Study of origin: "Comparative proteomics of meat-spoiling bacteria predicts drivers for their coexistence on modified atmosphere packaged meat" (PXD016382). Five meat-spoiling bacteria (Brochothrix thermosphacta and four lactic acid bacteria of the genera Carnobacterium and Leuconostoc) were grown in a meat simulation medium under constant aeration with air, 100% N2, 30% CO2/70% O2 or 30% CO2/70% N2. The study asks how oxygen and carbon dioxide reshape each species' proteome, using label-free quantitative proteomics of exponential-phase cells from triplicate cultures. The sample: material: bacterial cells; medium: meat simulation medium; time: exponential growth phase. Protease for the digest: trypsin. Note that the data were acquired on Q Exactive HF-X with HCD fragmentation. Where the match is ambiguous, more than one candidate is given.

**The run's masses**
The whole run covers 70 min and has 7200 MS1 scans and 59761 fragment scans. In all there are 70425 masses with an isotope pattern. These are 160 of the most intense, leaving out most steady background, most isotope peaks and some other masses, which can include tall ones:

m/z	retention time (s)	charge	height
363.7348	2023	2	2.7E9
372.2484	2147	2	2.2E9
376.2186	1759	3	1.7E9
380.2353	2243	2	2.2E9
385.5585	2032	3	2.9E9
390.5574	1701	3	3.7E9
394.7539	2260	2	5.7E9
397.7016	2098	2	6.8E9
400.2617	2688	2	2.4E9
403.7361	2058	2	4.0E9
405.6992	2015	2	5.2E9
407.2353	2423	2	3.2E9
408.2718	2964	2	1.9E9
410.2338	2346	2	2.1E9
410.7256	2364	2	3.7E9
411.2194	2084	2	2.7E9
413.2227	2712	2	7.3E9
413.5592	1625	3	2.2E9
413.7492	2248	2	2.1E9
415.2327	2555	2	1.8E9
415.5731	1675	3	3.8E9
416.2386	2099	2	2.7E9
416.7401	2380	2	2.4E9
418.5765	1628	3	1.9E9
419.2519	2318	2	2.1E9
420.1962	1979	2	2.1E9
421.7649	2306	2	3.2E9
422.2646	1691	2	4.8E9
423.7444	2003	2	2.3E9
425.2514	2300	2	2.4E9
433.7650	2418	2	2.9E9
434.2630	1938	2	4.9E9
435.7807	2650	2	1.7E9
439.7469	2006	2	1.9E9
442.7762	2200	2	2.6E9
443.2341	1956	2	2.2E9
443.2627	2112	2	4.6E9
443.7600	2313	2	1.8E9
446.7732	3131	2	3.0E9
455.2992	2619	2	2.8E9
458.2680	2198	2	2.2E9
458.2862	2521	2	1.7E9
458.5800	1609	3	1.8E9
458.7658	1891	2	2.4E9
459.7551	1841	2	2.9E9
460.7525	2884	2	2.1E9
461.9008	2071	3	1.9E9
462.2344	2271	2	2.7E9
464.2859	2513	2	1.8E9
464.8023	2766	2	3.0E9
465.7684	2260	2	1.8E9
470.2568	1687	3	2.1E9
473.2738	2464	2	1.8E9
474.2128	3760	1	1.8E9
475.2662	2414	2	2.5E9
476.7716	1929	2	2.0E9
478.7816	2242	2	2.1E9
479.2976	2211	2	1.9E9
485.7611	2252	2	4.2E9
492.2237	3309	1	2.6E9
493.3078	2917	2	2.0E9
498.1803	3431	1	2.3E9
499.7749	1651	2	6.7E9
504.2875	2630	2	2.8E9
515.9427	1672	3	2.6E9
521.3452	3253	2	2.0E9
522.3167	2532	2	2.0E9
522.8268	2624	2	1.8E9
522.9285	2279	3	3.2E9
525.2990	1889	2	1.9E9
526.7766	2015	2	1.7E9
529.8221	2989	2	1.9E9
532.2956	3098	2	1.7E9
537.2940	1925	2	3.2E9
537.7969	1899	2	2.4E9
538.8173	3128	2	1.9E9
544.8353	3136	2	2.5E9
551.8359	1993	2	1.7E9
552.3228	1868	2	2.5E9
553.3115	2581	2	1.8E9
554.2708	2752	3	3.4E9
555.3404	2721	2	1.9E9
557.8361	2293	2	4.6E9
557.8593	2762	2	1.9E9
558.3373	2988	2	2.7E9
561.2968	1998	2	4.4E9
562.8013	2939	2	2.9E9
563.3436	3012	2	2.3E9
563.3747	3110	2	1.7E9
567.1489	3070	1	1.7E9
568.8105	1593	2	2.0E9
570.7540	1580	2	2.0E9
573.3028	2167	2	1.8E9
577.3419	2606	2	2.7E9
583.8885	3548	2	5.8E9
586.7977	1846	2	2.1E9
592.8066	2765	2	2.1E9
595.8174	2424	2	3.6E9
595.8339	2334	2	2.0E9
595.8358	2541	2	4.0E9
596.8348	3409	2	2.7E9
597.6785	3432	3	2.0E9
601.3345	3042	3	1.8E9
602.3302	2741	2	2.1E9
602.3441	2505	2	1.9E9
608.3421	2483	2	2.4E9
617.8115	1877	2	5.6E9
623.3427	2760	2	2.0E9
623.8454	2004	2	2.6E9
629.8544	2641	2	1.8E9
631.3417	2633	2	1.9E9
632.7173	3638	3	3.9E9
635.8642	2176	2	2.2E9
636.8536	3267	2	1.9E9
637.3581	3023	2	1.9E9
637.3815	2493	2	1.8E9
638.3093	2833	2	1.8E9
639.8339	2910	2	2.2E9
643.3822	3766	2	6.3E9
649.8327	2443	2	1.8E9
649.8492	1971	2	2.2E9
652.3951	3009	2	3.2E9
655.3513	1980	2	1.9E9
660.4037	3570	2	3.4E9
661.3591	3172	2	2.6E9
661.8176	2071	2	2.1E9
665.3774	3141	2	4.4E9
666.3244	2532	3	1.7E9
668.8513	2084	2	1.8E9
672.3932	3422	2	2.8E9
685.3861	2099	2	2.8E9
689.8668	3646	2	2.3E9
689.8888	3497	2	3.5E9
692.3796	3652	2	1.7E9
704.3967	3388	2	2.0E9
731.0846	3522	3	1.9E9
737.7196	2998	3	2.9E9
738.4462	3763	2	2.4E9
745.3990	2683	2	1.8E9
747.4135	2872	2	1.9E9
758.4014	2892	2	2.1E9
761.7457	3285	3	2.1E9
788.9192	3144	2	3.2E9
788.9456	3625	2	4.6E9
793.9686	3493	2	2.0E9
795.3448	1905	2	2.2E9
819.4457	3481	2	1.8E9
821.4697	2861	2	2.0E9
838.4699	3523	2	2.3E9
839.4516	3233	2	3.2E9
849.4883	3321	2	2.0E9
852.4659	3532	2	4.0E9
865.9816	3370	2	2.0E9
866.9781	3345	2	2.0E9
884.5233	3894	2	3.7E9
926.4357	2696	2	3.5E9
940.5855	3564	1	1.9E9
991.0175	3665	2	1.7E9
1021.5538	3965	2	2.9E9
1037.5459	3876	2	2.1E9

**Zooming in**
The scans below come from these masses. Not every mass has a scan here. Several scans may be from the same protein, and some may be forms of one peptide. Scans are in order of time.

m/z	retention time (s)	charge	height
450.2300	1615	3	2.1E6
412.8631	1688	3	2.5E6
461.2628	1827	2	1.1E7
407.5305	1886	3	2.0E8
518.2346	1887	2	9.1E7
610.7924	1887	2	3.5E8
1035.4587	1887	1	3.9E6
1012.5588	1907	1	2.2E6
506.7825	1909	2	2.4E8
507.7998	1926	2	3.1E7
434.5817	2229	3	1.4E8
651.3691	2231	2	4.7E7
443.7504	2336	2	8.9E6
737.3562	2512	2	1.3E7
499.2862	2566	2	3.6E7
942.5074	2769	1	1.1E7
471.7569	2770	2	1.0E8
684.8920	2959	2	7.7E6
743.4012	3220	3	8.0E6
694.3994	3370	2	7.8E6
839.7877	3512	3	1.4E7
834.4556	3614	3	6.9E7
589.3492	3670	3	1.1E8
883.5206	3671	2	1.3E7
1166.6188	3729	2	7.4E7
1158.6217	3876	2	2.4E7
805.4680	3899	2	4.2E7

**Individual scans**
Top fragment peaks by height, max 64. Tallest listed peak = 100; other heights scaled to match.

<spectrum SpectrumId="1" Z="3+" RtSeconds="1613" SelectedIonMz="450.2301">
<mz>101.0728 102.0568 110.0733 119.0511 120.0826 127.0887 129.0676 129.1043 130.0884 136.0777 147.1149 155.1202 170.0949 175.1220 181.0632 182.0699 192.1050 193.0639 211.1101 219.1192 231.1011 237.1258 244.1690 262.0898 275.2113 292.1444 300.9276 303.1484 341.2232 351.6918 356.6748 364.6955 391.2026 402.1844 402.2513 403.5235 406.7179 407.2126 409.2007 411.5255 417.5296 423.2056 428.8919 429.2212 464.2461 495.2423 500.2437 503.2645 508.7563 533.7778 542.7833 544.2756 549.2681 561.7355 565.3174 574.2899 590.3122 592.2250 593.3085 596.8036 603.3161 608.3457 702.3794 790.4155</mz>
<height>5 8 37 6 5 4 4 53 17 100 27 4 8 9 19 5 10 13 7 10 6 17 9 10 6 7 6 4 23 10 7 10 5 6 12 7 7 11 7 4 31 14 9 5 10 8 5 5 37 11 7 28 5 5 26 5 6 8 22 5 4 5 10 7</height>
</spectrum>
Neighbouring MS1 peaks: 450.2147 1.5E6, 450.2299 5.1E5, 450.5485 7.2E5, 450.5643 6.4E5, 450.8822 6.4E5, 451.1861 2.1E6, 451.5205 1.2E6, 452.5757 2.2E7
Peaks accounted for: y(1) +K (147.1149) | y(2) +K (275.2113) | y(8)++ (542.7833) | y(9)++ +T (593.3085) | y(1)-NH3 (130.0884) | y(8)-H2O++ (533.7778) | a(2) (237.1258) | imm. H (110.0733) | imm. Y (136.0777)
Proposed sequence: YTEEHEWVKK
Estimated confidence: 0.90

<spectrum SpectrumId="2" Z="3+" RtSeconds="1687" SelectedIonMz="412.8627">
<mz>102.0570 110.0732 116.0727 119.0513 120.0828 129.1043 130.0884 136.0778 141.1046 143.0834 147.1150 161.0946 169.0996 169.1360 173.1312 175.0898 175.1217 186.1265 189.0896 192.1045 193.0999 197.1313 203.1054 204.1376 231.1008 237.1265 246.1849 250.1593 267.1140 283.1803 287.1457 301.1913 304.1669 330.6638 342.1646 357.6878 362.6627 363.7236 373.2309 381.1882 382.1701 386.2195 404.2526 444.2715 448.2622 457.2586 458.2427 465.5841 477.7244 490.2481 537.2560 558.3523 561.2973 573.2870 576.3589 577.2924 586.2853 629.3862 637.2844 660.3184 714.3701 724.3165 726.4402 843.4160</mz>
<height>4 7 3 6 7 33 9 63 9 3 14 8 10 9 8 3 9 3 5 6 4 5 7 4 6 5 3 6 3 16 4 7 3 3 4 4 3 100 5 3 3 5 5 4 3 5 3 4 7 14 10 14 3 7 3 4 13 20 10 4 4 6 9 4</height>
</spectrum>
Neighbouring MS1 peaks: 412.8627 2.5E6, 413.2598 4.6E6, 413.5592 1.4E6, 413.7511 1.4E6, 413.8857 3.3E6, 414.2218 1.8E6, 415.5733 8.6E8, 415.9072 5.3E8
Peaks accounted for: y(1) +K (147.1150) | y(2) +V (246.1849) | y(3) +W(ox) (448.2622) | y(5) +HE (714.3701) | y(5)++ (357.6878) | y(6) +E (843.4160) | y(8)++ +TE (537.2560) | y(1)-H2O (129.1043) | y(1)-NH3 (130.0884) | y(7)-H2O++ (477.7244) | a(2) (237.1265) | imm. E (102.0570) | imm. H (110.0732) | imm. Y (136.0778)
Proposed sequence: YTEEHEW(ox)VK
Estimated confidence: 0.75

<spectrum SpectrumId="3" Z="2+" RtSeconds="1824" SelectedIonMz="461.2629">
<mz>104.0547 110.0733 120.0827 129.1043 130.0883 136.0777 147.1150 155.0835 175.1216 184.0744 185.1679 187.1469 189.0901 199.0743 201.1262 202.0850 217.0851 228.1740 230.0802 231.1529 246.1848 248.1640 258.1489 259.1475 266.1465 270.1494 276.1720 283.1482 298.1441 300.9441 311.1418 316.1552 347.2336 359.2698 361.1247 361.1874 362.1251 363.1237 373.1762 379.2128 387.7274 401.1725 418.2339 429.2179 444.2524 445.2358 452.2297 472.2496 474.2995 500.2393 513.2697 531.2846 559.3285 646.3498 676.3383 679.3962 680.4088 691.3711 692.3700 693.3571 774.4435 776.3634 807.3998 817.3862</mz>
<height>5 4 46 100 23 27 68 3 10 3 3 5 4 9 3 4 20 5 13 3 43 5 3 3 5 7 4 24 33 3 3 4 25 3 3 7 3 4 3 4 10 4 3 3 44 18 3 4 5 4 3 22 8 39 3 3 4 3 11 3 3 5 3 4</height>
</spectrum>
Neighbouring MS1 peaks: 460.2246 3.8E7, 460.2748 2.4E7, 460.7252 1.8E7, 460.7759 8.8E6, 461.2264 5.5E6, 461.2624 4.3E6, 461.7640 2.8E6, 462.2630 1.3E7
Peaks accounted for: y(1) +K (147.1150) | y(2) +V (246.1848) | y(3) +L (359.2698) | y(4) +D (474.2995) | y(6) +GN(deam) (646.3498) | y(7) +K (774.4435) | y(7)++ (387.7274) | b(2) +FK (276.1720) | b(6) (676.3383) | y(1)-H2O (129.1043) | y(1)-NH3 (130.0883) | y(2)-H2O (228.1740) | y(7)-NH3++ (379.2128) | b(2)-NH3 (259.1475) | int. GN(deam)DL (401.1725) | imm. F (120.0827)
Proposed sequence: FKGN(deam)DLVK
Estimated confidence: 0.98

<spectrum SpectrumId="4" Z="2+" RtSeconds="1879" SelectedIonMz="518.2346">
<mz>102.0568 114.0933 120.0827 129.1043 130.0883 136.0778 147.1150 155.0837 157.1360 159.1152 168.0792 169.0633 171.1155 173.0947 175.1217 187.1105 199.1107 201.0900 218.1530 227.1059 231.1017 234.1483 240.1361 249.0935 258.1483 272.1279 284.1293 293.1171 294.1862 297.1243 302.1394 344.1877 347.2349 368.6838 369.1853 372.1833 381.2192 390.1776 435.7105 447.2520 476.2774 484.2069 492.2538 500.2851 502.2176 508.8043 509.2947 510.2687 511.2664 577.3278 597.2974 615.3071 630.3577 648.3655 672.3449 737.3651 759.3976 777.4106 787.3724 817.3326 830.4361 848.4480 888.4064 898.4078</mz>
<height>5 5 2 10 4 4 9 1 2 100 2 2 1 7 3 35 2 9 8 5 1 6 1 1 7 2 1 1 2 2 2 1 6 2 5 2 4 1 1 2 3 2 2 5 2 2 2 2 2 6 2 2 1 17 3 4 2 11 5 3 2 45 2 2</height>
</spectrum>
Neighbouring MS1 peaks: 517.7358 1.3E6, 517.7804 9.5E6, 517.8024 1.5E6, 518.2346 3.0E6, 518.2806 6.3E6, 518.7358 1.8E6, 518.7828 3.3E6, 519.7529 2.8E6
Peaks accounted for: y(1) +K (147.1150) | y(2) +F (294.1862) | y(3) +S (381.2192) | y(5) +YQ (672.3449) | y(6) +D (787.3724) | b(2) +M(ox)T (249.0935) | y(1)-H2O (129.1043) | y(1)-NH3 (130.0883) | y(4)-NH3 (492.2538) | y(7)-H2O++ (435.7105) | imm. F (120.0827) | imm. Y (136.0778)
Proposed sequence: M(ox)TDYQSFK
Estimated confidence: 0.90

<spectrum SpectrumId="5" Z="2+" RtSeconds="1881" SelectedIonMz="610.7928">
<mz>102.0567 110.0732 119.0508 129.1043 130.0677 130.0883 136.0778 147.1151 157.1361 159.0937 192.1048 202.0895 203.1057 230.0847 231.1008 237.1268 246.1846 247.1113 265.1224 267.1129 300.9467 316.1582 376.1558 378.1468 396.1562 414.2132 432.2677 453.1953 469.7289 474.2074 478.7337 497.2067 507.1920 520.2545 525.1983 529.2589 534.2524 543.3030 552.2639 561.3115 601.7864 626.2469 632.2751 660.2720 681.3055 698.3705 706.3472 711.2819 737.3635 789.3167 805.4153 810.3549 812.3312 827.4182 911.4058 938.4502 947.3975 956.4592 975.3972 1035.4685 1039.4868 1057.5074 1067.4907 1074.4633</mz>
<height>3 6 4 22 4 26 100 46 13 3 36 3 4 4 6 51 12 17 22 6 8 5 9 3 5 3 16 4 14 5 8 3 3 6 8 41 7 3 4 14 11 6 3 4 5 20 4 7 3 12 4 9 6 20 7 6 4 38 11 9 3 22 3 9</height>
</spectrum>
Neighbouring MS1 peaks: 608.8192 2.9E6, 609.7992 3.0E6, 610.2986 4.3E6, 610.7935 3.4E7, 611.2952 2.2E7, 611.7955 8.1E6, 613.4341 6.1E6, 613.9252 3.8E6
Relative to scan 1, this peptide measures about 128.10 Da lighter. The peaks in common include scan 1's y(1). Shifted by that mass, divided by the ion's charge: scan 1's y(8)++ to 478.7337 (y(7)++ here), y(9)++ to 529.2589 (y(8)++ here).
Peaks accounted for: y(1) +K (147.1151) | y(2) +V (246.1846) | y(3) +W (432.2677) | y(4) +E (561.3115) | y(5) +H (698.3705) | y(6) +E (827.4182) | y(6)++ (414.2132) | y(7) +E (956.4592) | y(7)++ (478.7337) | y(8) +T (1057.5074) | y(8)++ (529.2589) | b(2) +YT (265.1224) | b(5) +EEH (660.2720) | b(6) +E (789.3167) | b(7) +W (975.3972) | b(8) +V (1074.4633) | y(1)-H2O (129.1043) | y(1)-NH3 (130.0883) | y(4)-H2O (543.3030) | y(7)-H2O (938.4502) | y(7)-H2O++ (469.7289) | y(8)-H2O++ (520.2545) | b(2)-H2O (247.1113) | b(3)-H2O (376.1558) | a(2) (237.1268) | a(5) (632.2751) | a(7) (947.3975) | p-H2O++ (601.7864) | int. TE-CO (203.1057) | int. TE (231.1008) | int. EH (267.1129) | int. EEH-H2O (378.1468) | int. EEH (396.1562) | int. HEW (453.1953) | int. TEEH (497.2067) | int. EEHE (525.1983) | int. HEWV (552.2639) | imm. E (102.0567) | imm. H (110.0732) | imm. Y (136.0778) | imm. W (159.0937)
Proposed sequence: YTEEHEWVK
Estimated confidence: 0.99

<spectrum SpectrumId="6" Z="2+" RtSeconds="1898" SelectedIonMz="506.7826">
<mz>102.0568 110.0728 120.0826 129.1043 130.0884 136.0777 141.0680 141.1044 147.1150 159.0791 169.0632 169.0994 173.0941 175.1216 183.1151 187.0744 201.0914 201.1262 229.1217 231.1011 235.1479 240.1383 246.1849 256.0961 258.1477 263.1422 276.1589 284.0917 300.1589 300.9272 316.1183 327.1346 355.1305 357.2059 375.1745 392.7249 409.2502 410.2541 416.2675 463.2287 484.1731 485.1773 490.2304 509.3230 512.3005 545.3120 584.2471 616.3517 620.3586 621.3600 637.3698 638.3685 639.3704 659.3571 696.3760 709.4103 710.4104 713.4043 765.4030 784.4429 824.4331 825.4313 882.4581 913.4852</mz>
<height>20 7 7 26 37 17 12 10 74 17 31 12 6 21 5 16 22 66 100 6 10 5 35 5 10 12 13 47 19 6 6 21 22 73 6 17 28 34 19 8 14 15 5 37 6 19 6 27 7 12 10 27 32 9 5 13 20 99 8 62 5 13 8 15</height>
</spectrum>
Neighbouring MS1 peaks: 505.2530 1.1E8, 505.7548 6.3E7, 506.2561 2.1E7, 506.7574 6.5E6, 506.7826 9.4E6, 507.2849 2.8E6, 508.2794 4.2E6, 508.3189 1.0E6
Peaks accounted for: y(1) +R (175.1216) | y(3) +IQ (416.2675) | y(4) +E (545.3120) | y(5) +A (616.3517) | y(6) +P (713.4043) | y(6)++ (357.2059) | y(7) +A (784.4429) | y(7)++ (392.7249) | y(8) +E (913.4852) | b(2) +VE (229.1217) | b(3) +A (300.1589) | y(6)-NH3 (696.3760) | a(2) (201.1262) | int. APA (240.1383) | imm. E (102.0568)
Proposed sequence: VEAPAEIQR
Estimated confidence: 0.99

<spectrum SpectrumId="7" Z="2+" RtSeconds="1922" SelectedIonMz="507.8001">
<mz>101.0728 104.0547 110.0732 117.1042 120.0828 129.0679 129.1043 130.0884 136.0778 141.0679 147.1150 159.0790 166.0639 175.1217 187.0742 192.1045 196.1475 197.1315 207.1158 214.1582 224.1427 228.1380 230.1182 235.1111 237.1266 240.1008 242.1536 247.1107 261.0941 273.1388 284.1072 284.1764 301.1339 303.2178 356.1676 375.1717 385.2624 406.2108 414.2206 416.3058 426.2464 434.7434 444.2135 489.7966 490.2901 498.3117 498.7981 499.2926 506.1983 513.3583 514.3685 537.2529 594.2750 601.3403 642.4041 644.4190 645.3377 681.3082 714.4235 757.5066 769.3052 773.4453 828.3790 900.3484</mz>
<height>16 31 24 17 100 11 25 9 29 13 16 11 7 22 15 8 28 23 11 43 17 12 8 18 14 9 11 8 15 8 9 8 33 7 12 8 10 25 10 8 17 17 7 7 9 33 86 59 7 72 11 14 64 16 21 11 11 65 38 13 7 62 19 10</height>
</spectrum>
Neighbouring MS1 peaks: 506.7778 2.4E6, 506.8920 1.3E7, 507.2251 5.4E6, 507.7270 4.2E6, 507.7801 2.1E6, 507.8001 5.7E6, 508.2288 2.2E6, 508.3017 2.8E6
Peaks accounted for: y(1) +K (147.1150) | y(2) +R (303.2178) | y(3) +L (416.3058) | y(4) +P (513.3583) | y(5) +E (642.4041) | y(6) +M (773.4453) | b(2) +QI (242.1536) | b(7)++ (434.7434) | y(1)-H2O (129.1043) | y(1)-NH3 (130.0884) | b(2)-H2O (224.1427) | b(3)-NH3 (356.1676) | a(1) (101.0728) | a(2) (214.1582) | p-H2O++ (498.7981) | imm. M (104.0547)
Proposed sequence: QIMEPLRK
Estimated confidence: 0.99

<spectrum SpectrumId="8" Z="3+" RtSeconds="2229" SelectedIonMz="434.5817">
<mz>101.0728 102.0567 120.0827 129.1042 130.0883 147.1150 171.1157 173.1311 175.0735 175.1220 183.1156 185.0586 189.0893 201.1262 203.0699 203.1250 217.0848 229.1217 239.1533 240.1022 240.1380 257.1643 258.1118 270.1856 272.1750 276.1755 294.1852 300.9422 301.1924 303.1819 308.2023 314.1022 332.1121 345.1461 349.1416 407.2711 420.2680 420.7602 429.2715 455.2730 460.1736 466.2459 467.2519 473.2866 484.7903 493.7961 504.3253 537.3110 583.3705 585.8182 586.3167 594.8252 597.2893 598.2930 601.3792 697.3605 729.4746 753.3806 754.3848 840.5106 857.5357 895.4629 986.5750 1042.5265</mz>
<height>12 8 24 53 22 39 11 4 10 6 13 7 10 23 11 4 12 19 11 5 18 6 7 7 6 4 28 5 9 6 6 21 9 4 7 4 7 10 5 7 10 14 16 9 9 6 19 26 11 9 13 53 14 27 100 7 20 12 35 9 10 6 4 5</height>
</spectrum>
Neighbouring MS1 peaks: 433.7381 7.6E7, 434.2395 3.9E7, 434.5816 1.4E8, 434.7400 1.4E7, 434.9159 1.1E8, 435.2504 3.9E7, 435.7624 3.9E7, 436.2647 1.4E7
Peaks accounted for: y(1) +K (147.1150) | y(2) +F (294.1852) | y(3) +L (407.2711) | y(4) +P (504.3253) | y(5) +P (601.3792) | y(5)++ (301.1924) | y(6) +K (729.4746) | y(7) +Q (857.5357) | y(7)++ (429.2715) | y(8) +E (986.5750) | y(8)++ (493.7961) | y(9)++ +S (537.3110) | y(10)++ +D (594.8252) | b(2) +ID (229.1217) | b(8) (895.4629) | y(1)-H2O (129.1042) | y(1)-NH3 (130.0883) | y(2)-H2O (276.1755) | y(7)-NH3 (840.5106) | y(7)-NH3++ (420.7602) | y(8)-H2O++ (484.7903) | y(10)-H2O++ (585.8182) | y(10)-NH3++ (586.3167) | a(2) (201.1262) | int. DS-CO (175.0735) | int. DS-H2O (185.0586) | int. SE-CO (189.0893) | int. DS (203.0699) | int. SE (217.0848) | int. EQ-H2O (240.1022) | int. QK (257.1643) | int. EQ (258.1118) | int. PPL (308.2023) | int. DSE-H2O (314.1022) | int. DSE (332.1121) | int. SEQ (345.1461) | int. PPLF (455.2730) | int. DSEQ (460.1736) | imm. Q (101.0728) | imm. E (102.0567) | imm. F (120.0827)
Proposed sequence: IDSEQKPPLFK
Estimated confidence: 0.99
Likely interfering peptide: IGVMYAGR/2 at m/z 433.74, with b(2) (171.1157) | y(1) (175.1220) | b(3) (270.1856) | y(3) (303.1819) | y(4) (466.2459) | y(5) (597.2893) | y(7) (753.3806)

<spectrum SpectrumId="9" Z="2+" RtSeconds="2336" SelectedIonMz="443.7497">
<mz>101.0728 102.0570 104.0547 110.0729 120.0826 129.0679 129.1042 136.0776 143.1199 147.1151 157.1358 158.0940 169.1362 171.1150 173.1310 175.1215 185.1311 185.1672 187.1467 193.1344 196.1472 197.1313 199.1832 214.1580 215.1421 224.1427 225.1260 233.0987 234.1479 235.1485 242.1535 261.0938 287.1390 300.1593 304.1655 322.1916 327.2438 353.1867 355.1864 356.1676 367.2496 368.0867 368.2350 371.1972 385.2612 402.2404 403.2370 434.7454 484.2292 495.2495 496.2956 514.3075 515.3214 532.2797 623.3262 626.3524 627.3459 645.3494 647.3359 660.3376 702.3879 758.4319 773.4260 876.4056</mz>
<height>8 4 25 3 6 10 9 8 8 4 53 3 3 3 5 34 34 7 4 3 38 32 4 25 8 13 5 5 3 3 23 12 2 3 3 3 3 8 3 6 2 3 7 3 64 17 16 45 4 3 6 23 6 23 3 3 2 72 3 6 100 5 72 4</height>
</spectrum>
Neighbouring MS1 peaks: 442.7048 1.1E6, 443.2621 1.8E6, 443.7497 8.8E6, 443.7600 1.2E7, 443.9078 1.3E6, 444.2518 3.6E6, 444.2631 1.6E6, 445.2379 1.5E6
Compared with scan 7, the neutral mass is about 128.10 Da lighter. The peaks in common include that scan's b(2). Moved by the same mass: that scan's y(2) to 175.1215 (y(1) here), y(4) to 385.2612 (y(3) here), y(5) to 514.3075 (y(4) here), y(6) to 645.3494 (y(5) here).
Peaks accounted for: y(1) +R (175.1215) | y(3) +PL (385.2612) | y(4) +E (514.3075) | y(5) +M (645.3494) | y(6) +I (758.4319) | b(2) +QI (242.1535) | y(1)-NH3 (158.0940) | y(3)-H2O (367.2496) | y(3)-NH3 (368.2350) | y(4)-H2O (496.2956) | b(2)-H2O (224.1427) | b(2)-NH3 (225.1260) | b(3)-H2O (355.1864) | b(3)-NH3 (356.1676) | b(4)-H2O (484.2292) | a(1) (101.0728) | a(2) (214.1580) | p-H2O++ (434.7454) | int. ME-CO (233.0987) | int. ME (261.0938) | imm. E (102.0570) | imm. M (104.0547)
Proposed sequence: QIMEPLR
Estimated confidence: 0.99

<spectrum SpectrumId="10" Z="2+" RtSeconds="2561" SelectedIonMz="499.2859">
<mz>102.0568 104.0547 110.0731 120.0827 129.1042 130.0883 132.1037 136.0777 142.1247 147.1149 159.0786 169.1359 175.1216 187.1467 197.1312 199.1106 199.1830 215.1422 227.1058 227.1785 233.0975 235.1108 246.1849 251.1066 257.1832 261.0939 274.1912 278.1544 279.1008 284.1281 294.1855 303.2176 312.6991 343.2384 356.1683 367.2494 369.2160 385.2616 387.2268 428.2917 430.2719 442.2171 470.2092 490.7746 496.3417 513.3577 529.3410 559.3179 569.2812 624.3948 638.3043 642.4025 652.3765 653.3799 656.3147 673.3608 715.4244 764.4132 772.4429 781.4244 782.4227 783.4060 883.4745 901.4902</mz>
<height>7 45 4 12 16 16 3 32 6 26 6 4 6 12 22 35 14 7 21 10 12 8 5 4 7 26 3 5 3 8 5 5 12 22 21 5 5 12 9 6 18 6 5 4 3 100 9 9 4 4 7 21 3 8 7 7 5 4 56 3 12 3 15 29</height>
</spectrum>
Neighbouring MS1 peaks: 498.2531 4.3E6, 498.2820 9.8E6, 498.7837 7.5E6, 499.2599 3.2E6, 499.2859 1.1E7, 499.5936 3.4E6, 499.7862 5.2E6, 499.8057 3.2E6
Relative to scan 7, this peptide measures about 17.03 Da lighter. The peaks in common include that scan's y(1), y(2), y(4) and y(5).
Peaks accounted for: y(1) +K (147.1149) | y(2) +R (303.2176) | y(4) +PL (513.3577) | y(4)++ (257.1832) | y(5) +E (642.4025) | y(6)++ +M (387.2268) | b(3) +(pyro)-QIM (356.1683) | y(1)-H2O (129.1042) | y(1)-NH3 (130.0883) | y(5)-H2O (624.3948) | y(5)-H2O++ (312.6991) | a(2) (197.1312) | p-NH3++ (490.7746) | int. PLR (367.2494) | imm. E (102.0568) | imm. M (104.0547)
Proposed sequence: (pyro)-QIMEPLRK
Estimated confidence: 0.99

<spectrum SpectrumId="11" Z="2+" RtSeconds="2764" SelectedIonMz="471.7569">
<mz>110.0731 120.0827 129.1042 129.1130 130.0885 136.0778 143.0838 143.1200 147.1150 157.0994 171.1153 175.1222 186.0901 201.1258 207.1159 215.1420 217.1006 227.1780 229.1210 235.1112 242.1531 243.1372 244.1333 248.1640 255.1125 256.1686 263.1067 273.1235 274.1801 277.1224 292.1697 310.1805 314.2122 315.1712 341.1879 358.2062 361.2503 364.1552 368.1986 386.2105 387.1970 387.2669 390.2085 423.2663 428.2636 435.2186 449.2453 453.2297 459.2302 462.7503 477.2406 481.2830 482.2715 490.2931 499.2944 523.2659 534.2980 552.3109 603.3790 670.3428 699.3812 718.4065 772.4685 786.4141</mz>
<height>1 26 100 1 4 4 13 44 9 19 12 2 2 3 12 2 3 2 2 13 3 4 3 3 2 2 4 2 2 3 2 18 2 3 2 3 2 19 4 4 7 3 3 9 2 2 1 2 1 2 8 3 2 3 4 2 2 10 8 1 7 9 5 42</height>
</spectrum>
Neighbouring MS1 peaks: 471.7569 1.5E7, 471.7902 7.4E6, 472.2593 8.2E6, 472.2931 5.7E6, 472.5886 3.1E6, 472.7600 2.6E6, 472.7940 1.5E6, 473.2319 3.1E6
Peaks accounted for: y(1) +K (147.1150) | y(2) +Y (310.1805) | y(3) +L (423.2663) | y(4) +E (552.3109) | y(5) +F (699.3812) | y(6) +S (786.4141) | b(2) +GV (157.0994) | b(3) +S (244.1333) | y(1)-NH3 (130.0885) | y(2)-H2O (292.1697) | y(4)-H2O (534.2980) | y(5)-H2O++ (341.1879) | a(2) (129.1042) | p-H2O++ (462.7503) | int. SF-CO (207.1159) | int. EL-CO (215.1420) | int. SF-H2O (217.1006) | int. SF (235.1112) | int. EL (243.1372) | int. FE (277.1224) | int. SFE (364.1552) | int. FEL (390.2085) | int. SFEL (477.2406) | imm. F (120.0827) | imm. Y (136.0778)
Proposed sequence: GVSFELYK
Estimated confidence: 0.99

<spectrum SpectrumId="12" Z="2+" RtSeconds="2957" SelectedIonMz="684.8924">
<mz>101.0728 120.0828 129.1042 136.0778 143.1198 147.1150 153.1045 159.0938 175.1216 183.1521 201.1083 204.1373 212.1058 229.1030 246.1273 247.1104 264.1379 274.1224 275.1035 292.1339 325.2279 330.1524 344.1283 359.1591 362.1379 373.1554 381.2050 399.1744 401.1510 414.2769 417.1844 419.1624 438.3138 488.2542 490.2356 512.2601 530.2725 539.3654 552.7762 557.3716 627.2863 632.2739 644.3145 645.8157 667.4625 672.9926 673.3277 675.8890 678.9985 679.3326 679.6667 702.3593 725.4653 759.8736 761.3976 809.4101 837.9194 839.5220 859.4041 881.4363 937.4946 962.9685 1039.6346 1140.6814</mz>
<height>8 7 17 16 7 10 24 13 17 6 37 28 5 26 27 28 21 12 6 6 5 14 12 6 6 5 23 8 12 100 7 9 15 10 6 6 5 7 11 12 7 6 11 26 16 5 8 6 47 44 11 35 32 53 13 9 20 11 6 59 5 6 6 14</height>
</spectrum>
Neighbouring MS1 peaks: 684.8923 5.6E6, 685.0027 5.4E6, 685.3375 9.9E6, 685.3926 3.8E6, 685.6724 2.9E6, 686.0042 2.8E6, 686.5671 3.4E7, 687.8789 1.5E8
Peaks accounted for: y(1) +K (147.1150) | y(2) +G (204.1373) | y(4) +PI (414.2769) | y(7) +PTI (725.4653) | y(10) +SLN (1039.6346) | y(11) +T (1140.6814) | b(2) +PM (229.1030) | b(3) +T (330.1524) | b(4) +S (417.1844) | b(5) +L (530.2725) | b(6) +N (644.3145) | y(1)-H2O (129.1042) | b(4)-H2O (399.1744) | b(5)-H2O (512.2601) | b(6)-NH3 (627.2863) | b(9)-H2O (937.4946) | a(2) (201.1083) | p-H2O++ (675.8890)
Proposed sequence: PMTSLNPTIPIGK
Estimated confidence: 0.99

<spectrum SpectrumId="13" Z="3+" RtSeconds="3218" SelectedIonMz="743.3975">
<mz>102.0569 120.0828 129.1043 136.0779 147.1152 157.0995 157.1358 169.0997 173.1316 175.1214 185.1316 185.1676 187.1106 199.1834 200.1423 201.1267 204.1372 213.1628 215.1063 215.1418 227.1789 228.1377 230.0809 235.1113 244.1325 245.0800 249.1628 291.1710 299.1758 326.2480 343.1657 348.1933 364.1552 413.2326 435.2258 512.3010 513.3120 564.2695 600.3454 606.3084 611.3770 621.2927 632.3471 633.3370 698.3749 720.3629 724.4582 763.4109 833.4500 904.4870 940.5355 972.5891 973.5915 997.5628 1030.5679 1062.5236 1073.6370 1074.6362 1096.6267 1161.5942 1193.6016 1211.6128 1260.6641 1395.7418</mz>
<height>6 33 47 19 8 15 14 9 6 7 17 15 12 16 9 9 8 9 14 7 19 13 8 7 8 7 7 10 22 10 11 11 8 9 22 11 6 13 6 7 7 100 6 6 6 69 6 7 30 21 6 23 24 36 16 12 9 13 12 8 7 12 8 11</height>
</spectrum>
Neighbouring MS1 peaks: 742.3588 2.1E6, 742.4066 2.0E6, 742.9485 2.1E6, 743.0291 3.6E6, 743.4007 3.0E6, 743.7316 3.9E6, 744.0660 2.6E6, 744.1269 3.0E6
Compared with scan 11, this peptide measures about 1285.67 Da heavier. Recurring here: that scan's b(2), b(3) and y(1).
Peaks accounted for: y(1) +K (147.1152) | y(2) +G (204.1372) | y(3) +S (291.1710) | y(4) +G (348.1933) | y(5) +S (435.2258) | y(6) +E (564.2695) | y(7) +G (621.2927) | y(8) +V (720.3629) | y(9) +I (833.4500) | y(10) +A (904.4870) | b(2) +GV (157.0995) | b(3) +S (244.1325) | b(6) +FEL (633.3370) | b(11) (1211.6128) | b(11)++ (606.3084) | b(13) +LA (1395.7418) | b(13)++ (698.3749) | y(2)-NH3 (187.1106) | b(11)-H2O (1193.6016) | a(2) (129.1043) | int. IV-CO (185.1676) | int. IV (213.1628) | int. TL (215.1418) | int. SF (235.1113) | int. SFE (364.1552) | imm. E (102.0569) | imm. F (120.0828) | imm. Y (136.0779)
Proposed sequence: GVSFELYKGETLAIVGESGSGK
Estimated confidence: 0.99
Likely interfering peptide: ALNITPSATLVISGK/2 at m/z 742.95, with b(2) (185.1316) | b(3) (299.1758) | b(5) (513.3120) | y(10) (972.5891) | y(11) (1073.6370)

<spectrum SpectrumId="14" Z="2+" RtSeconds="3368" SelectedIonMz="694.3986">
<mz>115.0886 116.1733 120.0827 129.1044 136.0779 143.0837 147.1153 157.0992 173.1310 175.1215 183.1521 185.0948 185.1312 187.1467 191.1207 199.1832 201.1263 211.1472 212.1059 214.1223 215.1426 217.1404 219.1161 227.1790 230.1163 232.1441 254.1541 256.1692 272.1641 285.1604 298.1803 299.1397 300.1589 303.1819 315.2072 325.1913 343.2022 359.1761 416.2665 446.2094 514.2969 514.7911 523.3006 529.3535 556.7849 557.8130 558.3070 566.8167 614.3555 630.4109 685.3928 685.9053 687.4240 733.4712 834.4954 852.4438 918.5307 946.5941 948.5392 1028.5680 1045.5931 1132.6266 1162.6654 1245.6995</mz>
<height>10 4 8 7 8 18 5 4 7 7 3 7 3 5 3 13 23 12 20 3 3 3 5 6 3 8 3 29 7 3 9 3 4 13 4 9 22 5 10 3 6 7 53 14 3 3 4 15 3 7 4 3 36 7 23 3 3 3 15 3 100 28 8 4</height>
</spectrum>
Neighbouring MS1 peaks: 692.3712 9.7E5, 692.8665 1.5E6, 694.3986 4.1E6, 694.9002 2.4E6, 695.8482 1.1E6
Peaks accounted for: y(1) +R (175.1215) | y(2) +G (232.1441) | y(3) +A (303.1819) | y(4) +L (416.2665) | y(5) +L (529.3535) | y(7) +GT (687.4240) | y(8) +F (834.4954) | y(9) +N (948.5392) | y(10) +P (1045.5931) | y(10)++ (523.3006) | y(11) +S (1132.6266) | y(11)++ (566.8167) | b(2) +AA (143.0837) | b(3) +L (256.1692) | b(4) +S (343.2022) | y(10)-NH3 (1028.5680) | y(10)-H2O++ (514.2969) | y(10)-NH3++ (514.7911) | y(11)-H2O++ (557.8130) | y(11)-NH3++ (558.3070) | y(12)-H2O++ (614.3555) | b(4)-H2O (325.1913) | a(2) (115.0886) | a(4) (315.2072) | p-H2O++ (685.3928) | int. SP-CO (157.0992) | int. LS-CO (173.1310) | int. SP (185.0948) | int. AL (185.1312) | int. TL-CO (187.1467) | int. LL-CO (199.1832) | int. LS (201.1263) | int. PN (212.1059) | int. TL (215.1426) | int. LL (227.1790) | int. ALS-H2O (254.1541) | int. ALS (272.1641) | int. LSP (298.1803) | int. SPN (299.1397) | int. PNF (359.1761) | int. SPNF (446.2094) | imm. F (120.0827)
Proposed sequence: AALSPNFGTLLAGR
Estimated confidence: 0.99

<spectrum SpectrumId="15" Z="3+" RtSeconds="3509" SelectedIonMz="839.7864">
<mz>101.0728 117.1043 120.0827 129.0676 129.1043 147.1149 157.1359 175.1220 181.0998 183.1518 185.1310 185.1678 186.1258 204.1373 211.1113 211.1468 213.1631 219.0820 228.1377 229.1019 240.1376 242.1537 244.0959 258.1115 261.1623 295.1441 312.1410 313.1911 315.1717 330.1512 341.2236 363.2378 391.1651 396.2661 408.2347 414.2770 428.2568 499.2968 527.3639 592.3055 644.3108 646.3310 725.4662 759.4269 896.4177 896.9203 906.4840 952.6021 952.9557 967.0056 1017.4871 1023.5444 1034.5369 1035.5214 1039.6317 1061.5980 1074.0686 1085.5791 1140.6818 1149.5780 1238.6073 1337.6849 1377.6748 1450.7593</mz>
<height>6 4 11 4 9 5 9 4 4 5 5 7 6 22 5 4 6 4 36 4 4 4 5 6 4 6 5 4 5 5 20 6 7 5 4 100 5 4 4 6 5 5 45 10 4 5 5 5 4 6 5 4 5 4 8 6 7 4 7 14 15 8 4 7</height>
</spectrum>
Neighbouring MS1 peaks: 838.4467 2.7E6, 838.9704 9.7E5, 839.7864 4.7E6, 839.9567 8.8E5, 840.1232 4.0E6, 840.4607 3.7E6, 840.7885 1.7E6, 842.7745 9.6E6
Compared with scan 12, the neutral mass is about 1148.57 Da heavier. Shared peaks include that scan's y(1), y(2), y(4), y(7), y(10) and y(11). Shifted by that mass: that scan's b(2) to 1377.6748 (b(12) here).
Peaks accounted for: y(1) +K (147.1149) | y(2) +G (204.1373) | y(4) +PI (414.2770) | y(5) +I (527.3639) | y(7) +PT (725.4662) | y(7)++ (363.2378) | y(9) +LN (952.6021) | y(10) +S (1039.6317) | y(11) +T (1140.6818) | b(2) +GK (186.1258) | b(3) +E (315.1717) | b(4) +I (428.2568) | b(5) +A (499.2968) | b(6) +M(ox) (646.3310) | b(7) +I (759.4269) | b(8) +F (906.4840) | b(9) +Q (1034.5369) | b(10) +D (1149.5780) | b(12) +PM (1377.6748) | y(1)-H2O (129.1043) | y(4)-H2O (396.2661) | b(10)-CH4SO (1085.5791) | int. IA-CO (157.1359) | int. IP-CO (183.1518) | int. IA (185.1310) | int. IP (211.1468) | int. AM(ox) (219.0820) | int. LN (228.1377) | int. PM (229.1019) | int. QD (244.0959) | int. IF (261.1623) | int. PMT-H2O (312.1410) | int. PMT (330.1512) | int. FQD (391.1651) | imm. Q (101.0728) | imm. F (120.0827)
Proposed sequence: GKEIAM(ox)IFQDPMTSLNPTIPIGK
Estimated confidence: 0.99

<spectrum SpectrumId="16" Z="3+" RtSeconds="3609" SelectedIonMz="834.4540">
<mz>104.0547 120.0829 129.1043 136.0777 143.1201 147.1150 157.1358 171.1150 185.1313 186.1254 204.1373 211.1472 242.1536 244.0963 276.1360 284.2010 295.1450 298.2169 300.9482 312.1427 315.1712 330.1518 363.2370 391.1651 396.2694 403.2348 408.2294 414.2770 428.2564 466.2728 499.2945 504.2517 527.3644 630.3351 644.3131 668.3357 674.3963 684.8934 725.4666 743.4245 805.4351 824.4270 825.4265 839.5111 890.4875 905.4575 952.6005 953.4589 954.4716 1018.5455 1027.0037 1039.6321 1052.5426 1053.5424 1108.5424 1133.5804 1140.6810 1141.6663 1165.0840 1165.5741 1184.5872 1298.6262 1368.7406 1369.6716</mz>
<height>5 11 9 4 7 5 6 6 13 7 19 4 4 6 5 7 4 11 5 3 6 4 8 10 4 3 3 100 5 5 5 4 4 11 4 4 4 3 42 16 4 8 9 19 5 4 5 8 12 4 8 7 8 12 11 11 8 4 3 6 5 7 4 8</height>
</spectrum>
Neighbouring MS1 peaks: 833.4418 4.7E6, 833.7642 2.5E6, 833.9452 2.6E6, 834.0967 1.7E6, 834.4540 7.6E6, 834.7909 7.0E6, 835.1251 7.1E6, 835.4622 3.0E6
Relative to scan 15, this peptide measures about 16.00 Da lighter. Shared peaks include scan 15's y(2), y(4), y(5), y(7), y(7)++, y(9), y(10) and y(11). Moved by the same mass: that scan's b(6) to 630.3351, b(7) to 743.4245, b(8) to 890.4875, b(9) to 1018.5455, b(10) to 1133.5804.
Peaks accounted for: y(1) +K (147.1150) | y(2) +G (204.1373) | y(4) +PI (414.2770) | y(5) +I (527.3644) | y(7) +PT (725.4666) | y(7)++ (363.2370) | y(8) +N (839.5111) | y(9) +L (952.6005) | y(10) +S (1039.6321) | y(11) +T (1140.6810) | y(13)++ +PM (684.8934) | b(2) +GK (186.1254) | b(3) +E (315.1712) | b(4) +I (428.2564) | b(5) +A (499.2945) | b(6) +M (630.3351) | b(7) +I (743.4245) | b(8) +F (890.4875) | b(9) +Q (1018.5455) | b(10) +D (1133.5804) | y(1)-H2O (129.1043) | y(4)-H2O (396.2694) | int. IG-CO (143.1201) | int. IA-CO (157.1358) | int. IG (171.1150) | int. IA (185.1313) | int. IP (211.1472) | int. QD (244.0963) | int. FQ (276.1360) | int. PMT-H2O (312.1427) | int. PMT (330.1518) | int. FQD (391.1651) | int. IFQD (504.2517) | int. PMTSLN (644.3131) | imm. M (104.0547) | imm. F (120.0829)
Proposed sequence: GKEIAMIFQDPMTSLNPTIPIGK
Estimated confidence: 0.99

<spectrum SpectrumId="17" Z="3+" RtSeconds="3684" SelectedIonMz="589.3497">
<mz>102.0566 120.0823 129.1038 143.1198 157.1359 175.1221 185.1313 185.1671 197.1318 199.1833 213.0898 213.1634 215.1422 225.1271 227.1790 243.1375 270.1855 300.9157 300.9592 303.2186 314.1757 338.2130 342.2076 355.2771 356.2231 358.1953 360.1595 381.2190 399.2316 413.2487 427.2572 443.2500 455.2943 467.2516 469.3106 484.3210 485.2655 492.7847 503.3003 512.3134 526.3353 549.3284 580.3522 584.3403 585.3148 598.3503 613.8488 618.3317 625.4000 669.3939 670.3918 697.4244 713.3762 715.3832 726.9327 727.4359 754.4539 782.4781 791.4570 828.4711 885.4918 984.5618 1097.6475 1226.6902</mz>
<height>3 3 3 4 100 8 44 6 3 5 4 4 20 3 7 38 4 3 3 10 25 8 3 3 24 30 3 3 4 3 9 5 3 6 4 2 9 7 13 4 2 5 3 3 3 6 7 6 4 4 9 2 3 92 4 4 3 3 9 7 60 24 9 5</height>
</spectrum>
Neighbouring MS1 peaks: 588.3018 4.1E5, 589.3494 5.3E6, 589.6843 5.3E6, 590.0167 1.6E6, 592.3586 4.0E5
Peaks accounted for: y(1) +R (175.1221) | y(2) +K (303.2186) | y(4) +AE (503.3003) | y(5) +D (618.3317) | y(6) +P (715.3832) | y(6)++ (358.1953) | y(7) +I (828.4711) | y(8) +G (885.4918) | y(8)++ (443.2500) | y(9) +V (984.5618) | y(9)++ (492.7847) | y(10) +L (1097.6475) | y(10)++ (549.3284) | y(11) +E (1226.6902) | y(11)++ (613.8488) | y(12)++ +L (670.3918) | y(13)++ +L (726.9327) | y(14)++ +E (791.4570) | b(2) +AI (185.1313) | b(3) +E (314.1757) | b(4) +L (427.2572) | b(6) +LE (669.3939) | b(7) +L (782.4781) | a(2) (157.1359) | int. LV-CO (185.1671) | int. LL-CO (199.1833) | int. PD (213.0898) | int. LV (213.1634) | int. IE-CO (215.1422) | int. IE-H2O (225.1271) | int. LL (227.1790) | int. IE (243.1375) | int. LVG (270.1855) | int. IEL-H2O (338.2130) | int. ELV (342.2076) | int. IEL (356.2231) | int. ELVG (399.2316) | int. LELV (455.2943) | int. IELL (469.3106) | int. ELLE (485.2655) | imm. E (102.0566) | y(13)++ isotope (727.4359)
Proposed sequence: AIELLELVGIPDAEKR
Estimated confidence: 0.99

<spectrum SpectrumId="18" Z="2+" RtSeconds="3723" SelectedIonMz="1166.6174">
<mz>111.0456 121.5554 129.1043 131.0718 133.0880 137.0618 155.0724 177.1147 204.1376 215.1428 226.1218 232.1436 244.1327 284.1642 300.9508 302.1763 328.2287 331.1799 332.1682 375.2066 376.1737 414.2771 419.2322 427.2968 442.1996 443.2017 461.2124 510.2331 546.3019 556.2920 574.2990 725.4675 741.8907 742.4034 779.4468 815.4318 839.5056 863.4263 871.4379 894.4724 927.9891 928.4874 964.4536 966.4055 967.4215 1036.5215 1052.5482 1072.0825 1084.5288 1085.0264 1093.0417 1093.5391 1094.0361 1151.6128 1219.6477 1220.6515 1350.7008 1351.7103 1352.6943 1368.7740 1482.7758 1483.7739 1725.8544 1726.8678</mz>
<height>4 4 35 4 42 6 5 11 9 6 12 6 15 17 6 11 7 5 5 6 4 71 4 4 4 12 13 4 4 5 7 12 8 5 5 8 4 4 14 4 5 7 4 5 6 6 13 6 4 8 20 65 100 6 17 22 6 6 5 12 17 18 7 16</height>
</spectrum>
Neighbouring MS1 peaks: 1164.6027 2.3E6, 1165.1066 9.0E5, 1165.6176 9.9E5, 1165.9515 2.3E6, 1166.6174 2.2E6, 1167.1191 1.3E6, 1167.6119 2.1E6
Against scan 15, this peptide measures about 185.12 Da lighter. Shared peaks include scan 15's y(2), y(4) and y(7). Moved by the same mass: scan 15's b(6) to 461.2124 (b(4) here), b(7) to 574.2990 (b(5) here), b(10) to 964.4536 (b(8) here).
Peaks accounted for: y(2) +GK (204.1376) | y(4) +PI (414.2771) | y(7) +PTI (725.4675) | y(8) +N (839.5056) | y(13) (1368.7740) | y(14)++ +D (742.4034) | b(4) (461.2124) | b(5) +I (574.2990) | b(8) +FQD (964.4536) | y(1)-H2O (129.1043) | y(17)-NH3++ (927.9891) | b(4)-H2O (443.2017) | b(5)-H2O (556.2920) | a(2) (215.1428) | a(5) (546.3019) | int. TSL-H2O (284.1642) | int. TSL (302.1763) | int. IAM(ox) (332.1682) | y(17)-NH3++ isotope (928.4874)
Proposed sequence: EIAM(ox)IFQDPMTSLNPTIPIGK
Estimated confidence: 0.90

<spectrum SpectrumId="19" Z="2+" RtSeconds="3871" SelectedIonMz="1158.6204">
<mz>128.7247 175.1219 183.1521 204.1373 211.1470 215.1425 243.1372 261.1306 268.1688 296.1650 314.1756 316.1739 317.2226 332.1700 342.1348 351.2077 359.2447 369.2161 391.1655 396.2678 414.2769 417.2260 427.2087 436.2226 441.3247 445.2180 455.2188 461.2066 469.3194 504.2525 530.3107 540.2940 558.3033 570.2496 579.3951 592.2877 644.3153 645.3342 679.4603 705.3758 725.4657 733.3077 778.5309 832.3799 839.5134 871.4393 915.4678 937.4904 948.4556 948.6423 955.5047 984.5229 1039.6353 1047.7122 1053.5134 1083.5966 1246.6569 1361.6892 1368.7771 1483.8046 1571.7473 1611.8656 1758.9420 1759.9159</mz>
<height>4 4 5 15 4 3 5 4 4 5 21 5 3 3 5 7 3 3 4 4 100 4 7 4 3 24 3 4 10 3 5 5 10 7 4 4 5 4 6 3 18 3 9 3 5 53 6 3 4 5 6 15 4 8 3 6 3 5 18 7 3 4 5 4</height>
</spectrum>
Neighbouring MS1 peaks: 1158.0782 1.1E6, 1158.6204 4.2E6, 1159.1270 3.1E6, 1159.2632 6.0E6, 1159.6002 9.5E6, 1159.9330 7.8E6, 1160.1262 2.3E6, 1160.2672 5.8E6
Relative to scan 18, this peptide measures about 15.99 Da lighter. Recurring here: that scan's y(2), y(4), y(7), y(8) and y(13). Moved by the same mass: scan 18's b(4) to 445.2180, b(5) to 558.3033, b(8) to 948.4556.
Peaks accounted for: y(2) +GK (204.1373) | y(3) +I (317.2226) | y(4) +P (414.2769) | y(7) +PTI (725.4657) | y(8) +N (839.5134) | y(10) +SL (1039.6353) | y(13) +PMT (1368.7771) | y(14) +D (1483.8046) | y(15) +Q (1611.8656) | y(16) +F (1758.9420) | b(2) +EI (243.1372) | b(3) +A (314.1756) | b(4) +M (445.2180) | b(5) +I (558.3033) | b(6) +F (705.3758) | b(8) +QD (948.4556) | y(4)-H2O (396.2678) | b(3)-H2O (296.1650) | b(4)-H2O (427.2087) | b(5)-H2O (540.2940) | a(2) (215.1425) | a(4) (417.2260) | a(5) (530.3107) | int. IP-CO (183.1521) | int. IP (211.1470) | int. PIG (268.1688) | int. IAM (316.1739) | int. FQD (391.1655) | int. IFQD (504.2525) | int. PMTSLN (644.3153)
Proposed sequence: EIAMIFQDPMTSLNPTIPIGK
Estimated confidence: 0.99

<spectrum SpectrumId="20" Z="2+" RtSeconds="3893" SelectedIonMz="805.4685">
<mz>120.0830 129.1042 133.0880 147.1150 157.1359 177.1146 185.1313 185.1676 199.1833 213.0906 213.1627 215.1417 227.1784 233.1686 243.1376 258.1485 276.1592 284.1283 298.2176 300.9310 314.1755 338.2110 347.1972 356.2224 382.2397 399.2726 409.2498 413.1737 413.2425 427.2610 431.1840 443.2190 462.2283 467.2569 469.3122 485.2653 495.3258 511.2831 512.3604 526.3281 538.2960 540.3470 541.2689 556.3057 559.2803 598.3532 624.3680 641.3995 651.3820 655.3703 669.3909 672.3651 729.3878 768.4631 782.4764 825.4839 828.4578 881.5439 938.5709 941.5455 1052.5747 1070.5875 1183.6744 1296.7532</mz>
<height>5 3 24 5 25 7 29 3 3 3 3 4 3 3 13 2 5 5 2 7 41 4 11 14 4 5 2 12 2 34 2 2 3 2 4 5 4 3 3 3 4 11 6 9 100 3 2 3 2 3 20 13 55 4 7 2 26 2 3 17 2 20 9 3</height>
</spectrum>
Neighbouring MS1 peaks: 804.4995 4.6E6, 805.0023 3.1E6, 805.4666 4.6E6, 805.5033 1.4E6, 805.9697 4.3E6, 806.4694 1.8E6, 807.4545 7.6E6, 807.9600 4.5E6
Compared with scan 17, this peptide measures about 156.10 Da lighter. The peaks in common include that scan's b(2), b(3), b(4), b(6) and b(7). Moved by the same mass: scan 17's y(2) to 147.1150 (y(1) here), y(4) to 347.1972 (y(3) here), y(5) to 462.2283 (y(4) here), y(6) to 559.2803 (y(5) here), y(7) to 672.3651 (y(6) here).
Peaks accounted for: y(1) +K (147.1150) | y(2) +E (276.1592) | y(3) +A (347.1972) | y(4) +D (462.2283) | y(5) +P (559.2803) | y(6) +I (672.3651) | y(7) +G (729.3878) | y(8) +V (828.4578) | y(9) +L (941.5455) | y(10) +E (1070.5875) | y(11) +L (1183.6744) | y(12) +L (1296.7532) | b(2) +AI (185.1313) | b(3) +E (314.1755) | b(4) +L (427.2610) | b(5) +L (540.3470) | b(6) +E (669.3909) | b(7) +L (782.4764) | b(8) +V (881.5439) | b(9) +G (938.5709) | y(1)-H2O (129.1042) | y(2)-H2O (258.1485) | y(5)-H2O (541.2689) | y(10)-H2O (1052.5747) | b(4)-H2O (409.2498) | b(6)-H2O (651.3820) | a(2) (157.1359) | a(6) (641.3995) | int. LV-CO (185.1676) | int. LL-CO (199.1833) | int. PD (213.0906) | int. LV (213.1627) | int. IE-CO (215.1417) | int. LL (227.1784) | int. IE (243.1376) | int. PDA (284.1283) | int. IEL-H2O (338.2110) | int. IEL (356.2224) | int. PDAE (413.1737) | int. IELL (469.3122) | int. ELLE (485.2653)
Proposed sequence: AIELLELVGIPDAEK
Estimated confidence: 0.99

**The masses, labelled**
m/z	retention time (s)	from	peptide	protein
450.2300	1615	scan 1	YTEEHEWVKK	gcvH
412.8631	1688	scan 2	YTEEHEW(ox)VK (uncertain)	gcvH, if the peptide is right
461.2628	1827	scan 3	FKGN(deam)DLVK	oppD
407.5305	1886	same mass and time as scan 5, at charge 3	YTEEHEWVK	gcvH
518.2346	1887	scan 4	M(ox)TDYQSFK	gcvH
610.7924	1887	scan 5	YTEEHEWVK	gcvH
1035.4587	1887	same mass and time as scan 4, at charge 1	M(ox)TDYQSFK	gcvH
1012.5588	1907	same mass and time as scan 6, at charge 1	VEAPAEIQR	oppD
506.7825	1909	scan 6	VEAPAEIQR	oppD
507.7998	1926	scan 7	QIMEPLRK	oppD
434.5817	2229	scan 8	IDSEQKPPLFK	oppD
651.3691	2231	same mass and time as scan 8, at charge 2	IDSEQKPPLFK	oppD
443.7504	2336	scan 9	QIMEPLR	oppD
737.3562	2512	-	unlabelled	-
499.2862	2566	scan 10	(pyro)-QIMEPLRK	oppD
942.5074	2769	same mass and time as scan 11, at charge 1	GVSFELYK	oppD
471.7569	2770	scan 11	GVSFELYK	oppD
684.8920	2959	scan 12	PMTSLNPTIPIGK	oppD
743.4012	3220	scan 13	GVSFELYKGETLAIVGESGSGK	oppD
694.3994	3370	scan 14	AALSPNFGTLLAGR	MFS transporter (A0A1D2LPV2)
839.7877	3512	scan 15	GKEIAM(ox)IFQDPMTSLNPTIPIGK	oppD
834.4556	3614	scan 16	GKEIAMIFQDPMTSLNPTIPIGK	oppD
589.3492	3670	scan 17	AIELLELVGIPDAEKR	oppD
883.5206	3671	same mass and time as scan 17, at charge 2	AIELLELVGIPDAEKR	oppD
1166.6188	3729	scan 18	EIAM(ox)IFQDPMTSLNPTIPIGK	oppD
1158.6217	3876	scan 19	EIAMIFQDPMTSLNPTIPIGK	oppD
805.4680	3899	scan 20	AIELLELVGIPDAEK	oppD

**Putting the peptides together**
- Scans 1, 4 and 5: 3 peptides of Glycine cleavage system H protein (gcvH, A0A1D2LX22). These scans cover residues 1-18 of its 126 residues. Scan 2 may belong here too.
- Scans 3, 6, 7, 8, 9, 10, 11, 12, 13, 15, 16, 17, 18, 19 and 20: 12 peptides of ABC transporter ATP-binding protein (oppD, A0A1D2K3E4). These scans cover residues 28-49, 74-81, 92-122, 135-150, 300-310 and 329-337 of its 351 residues.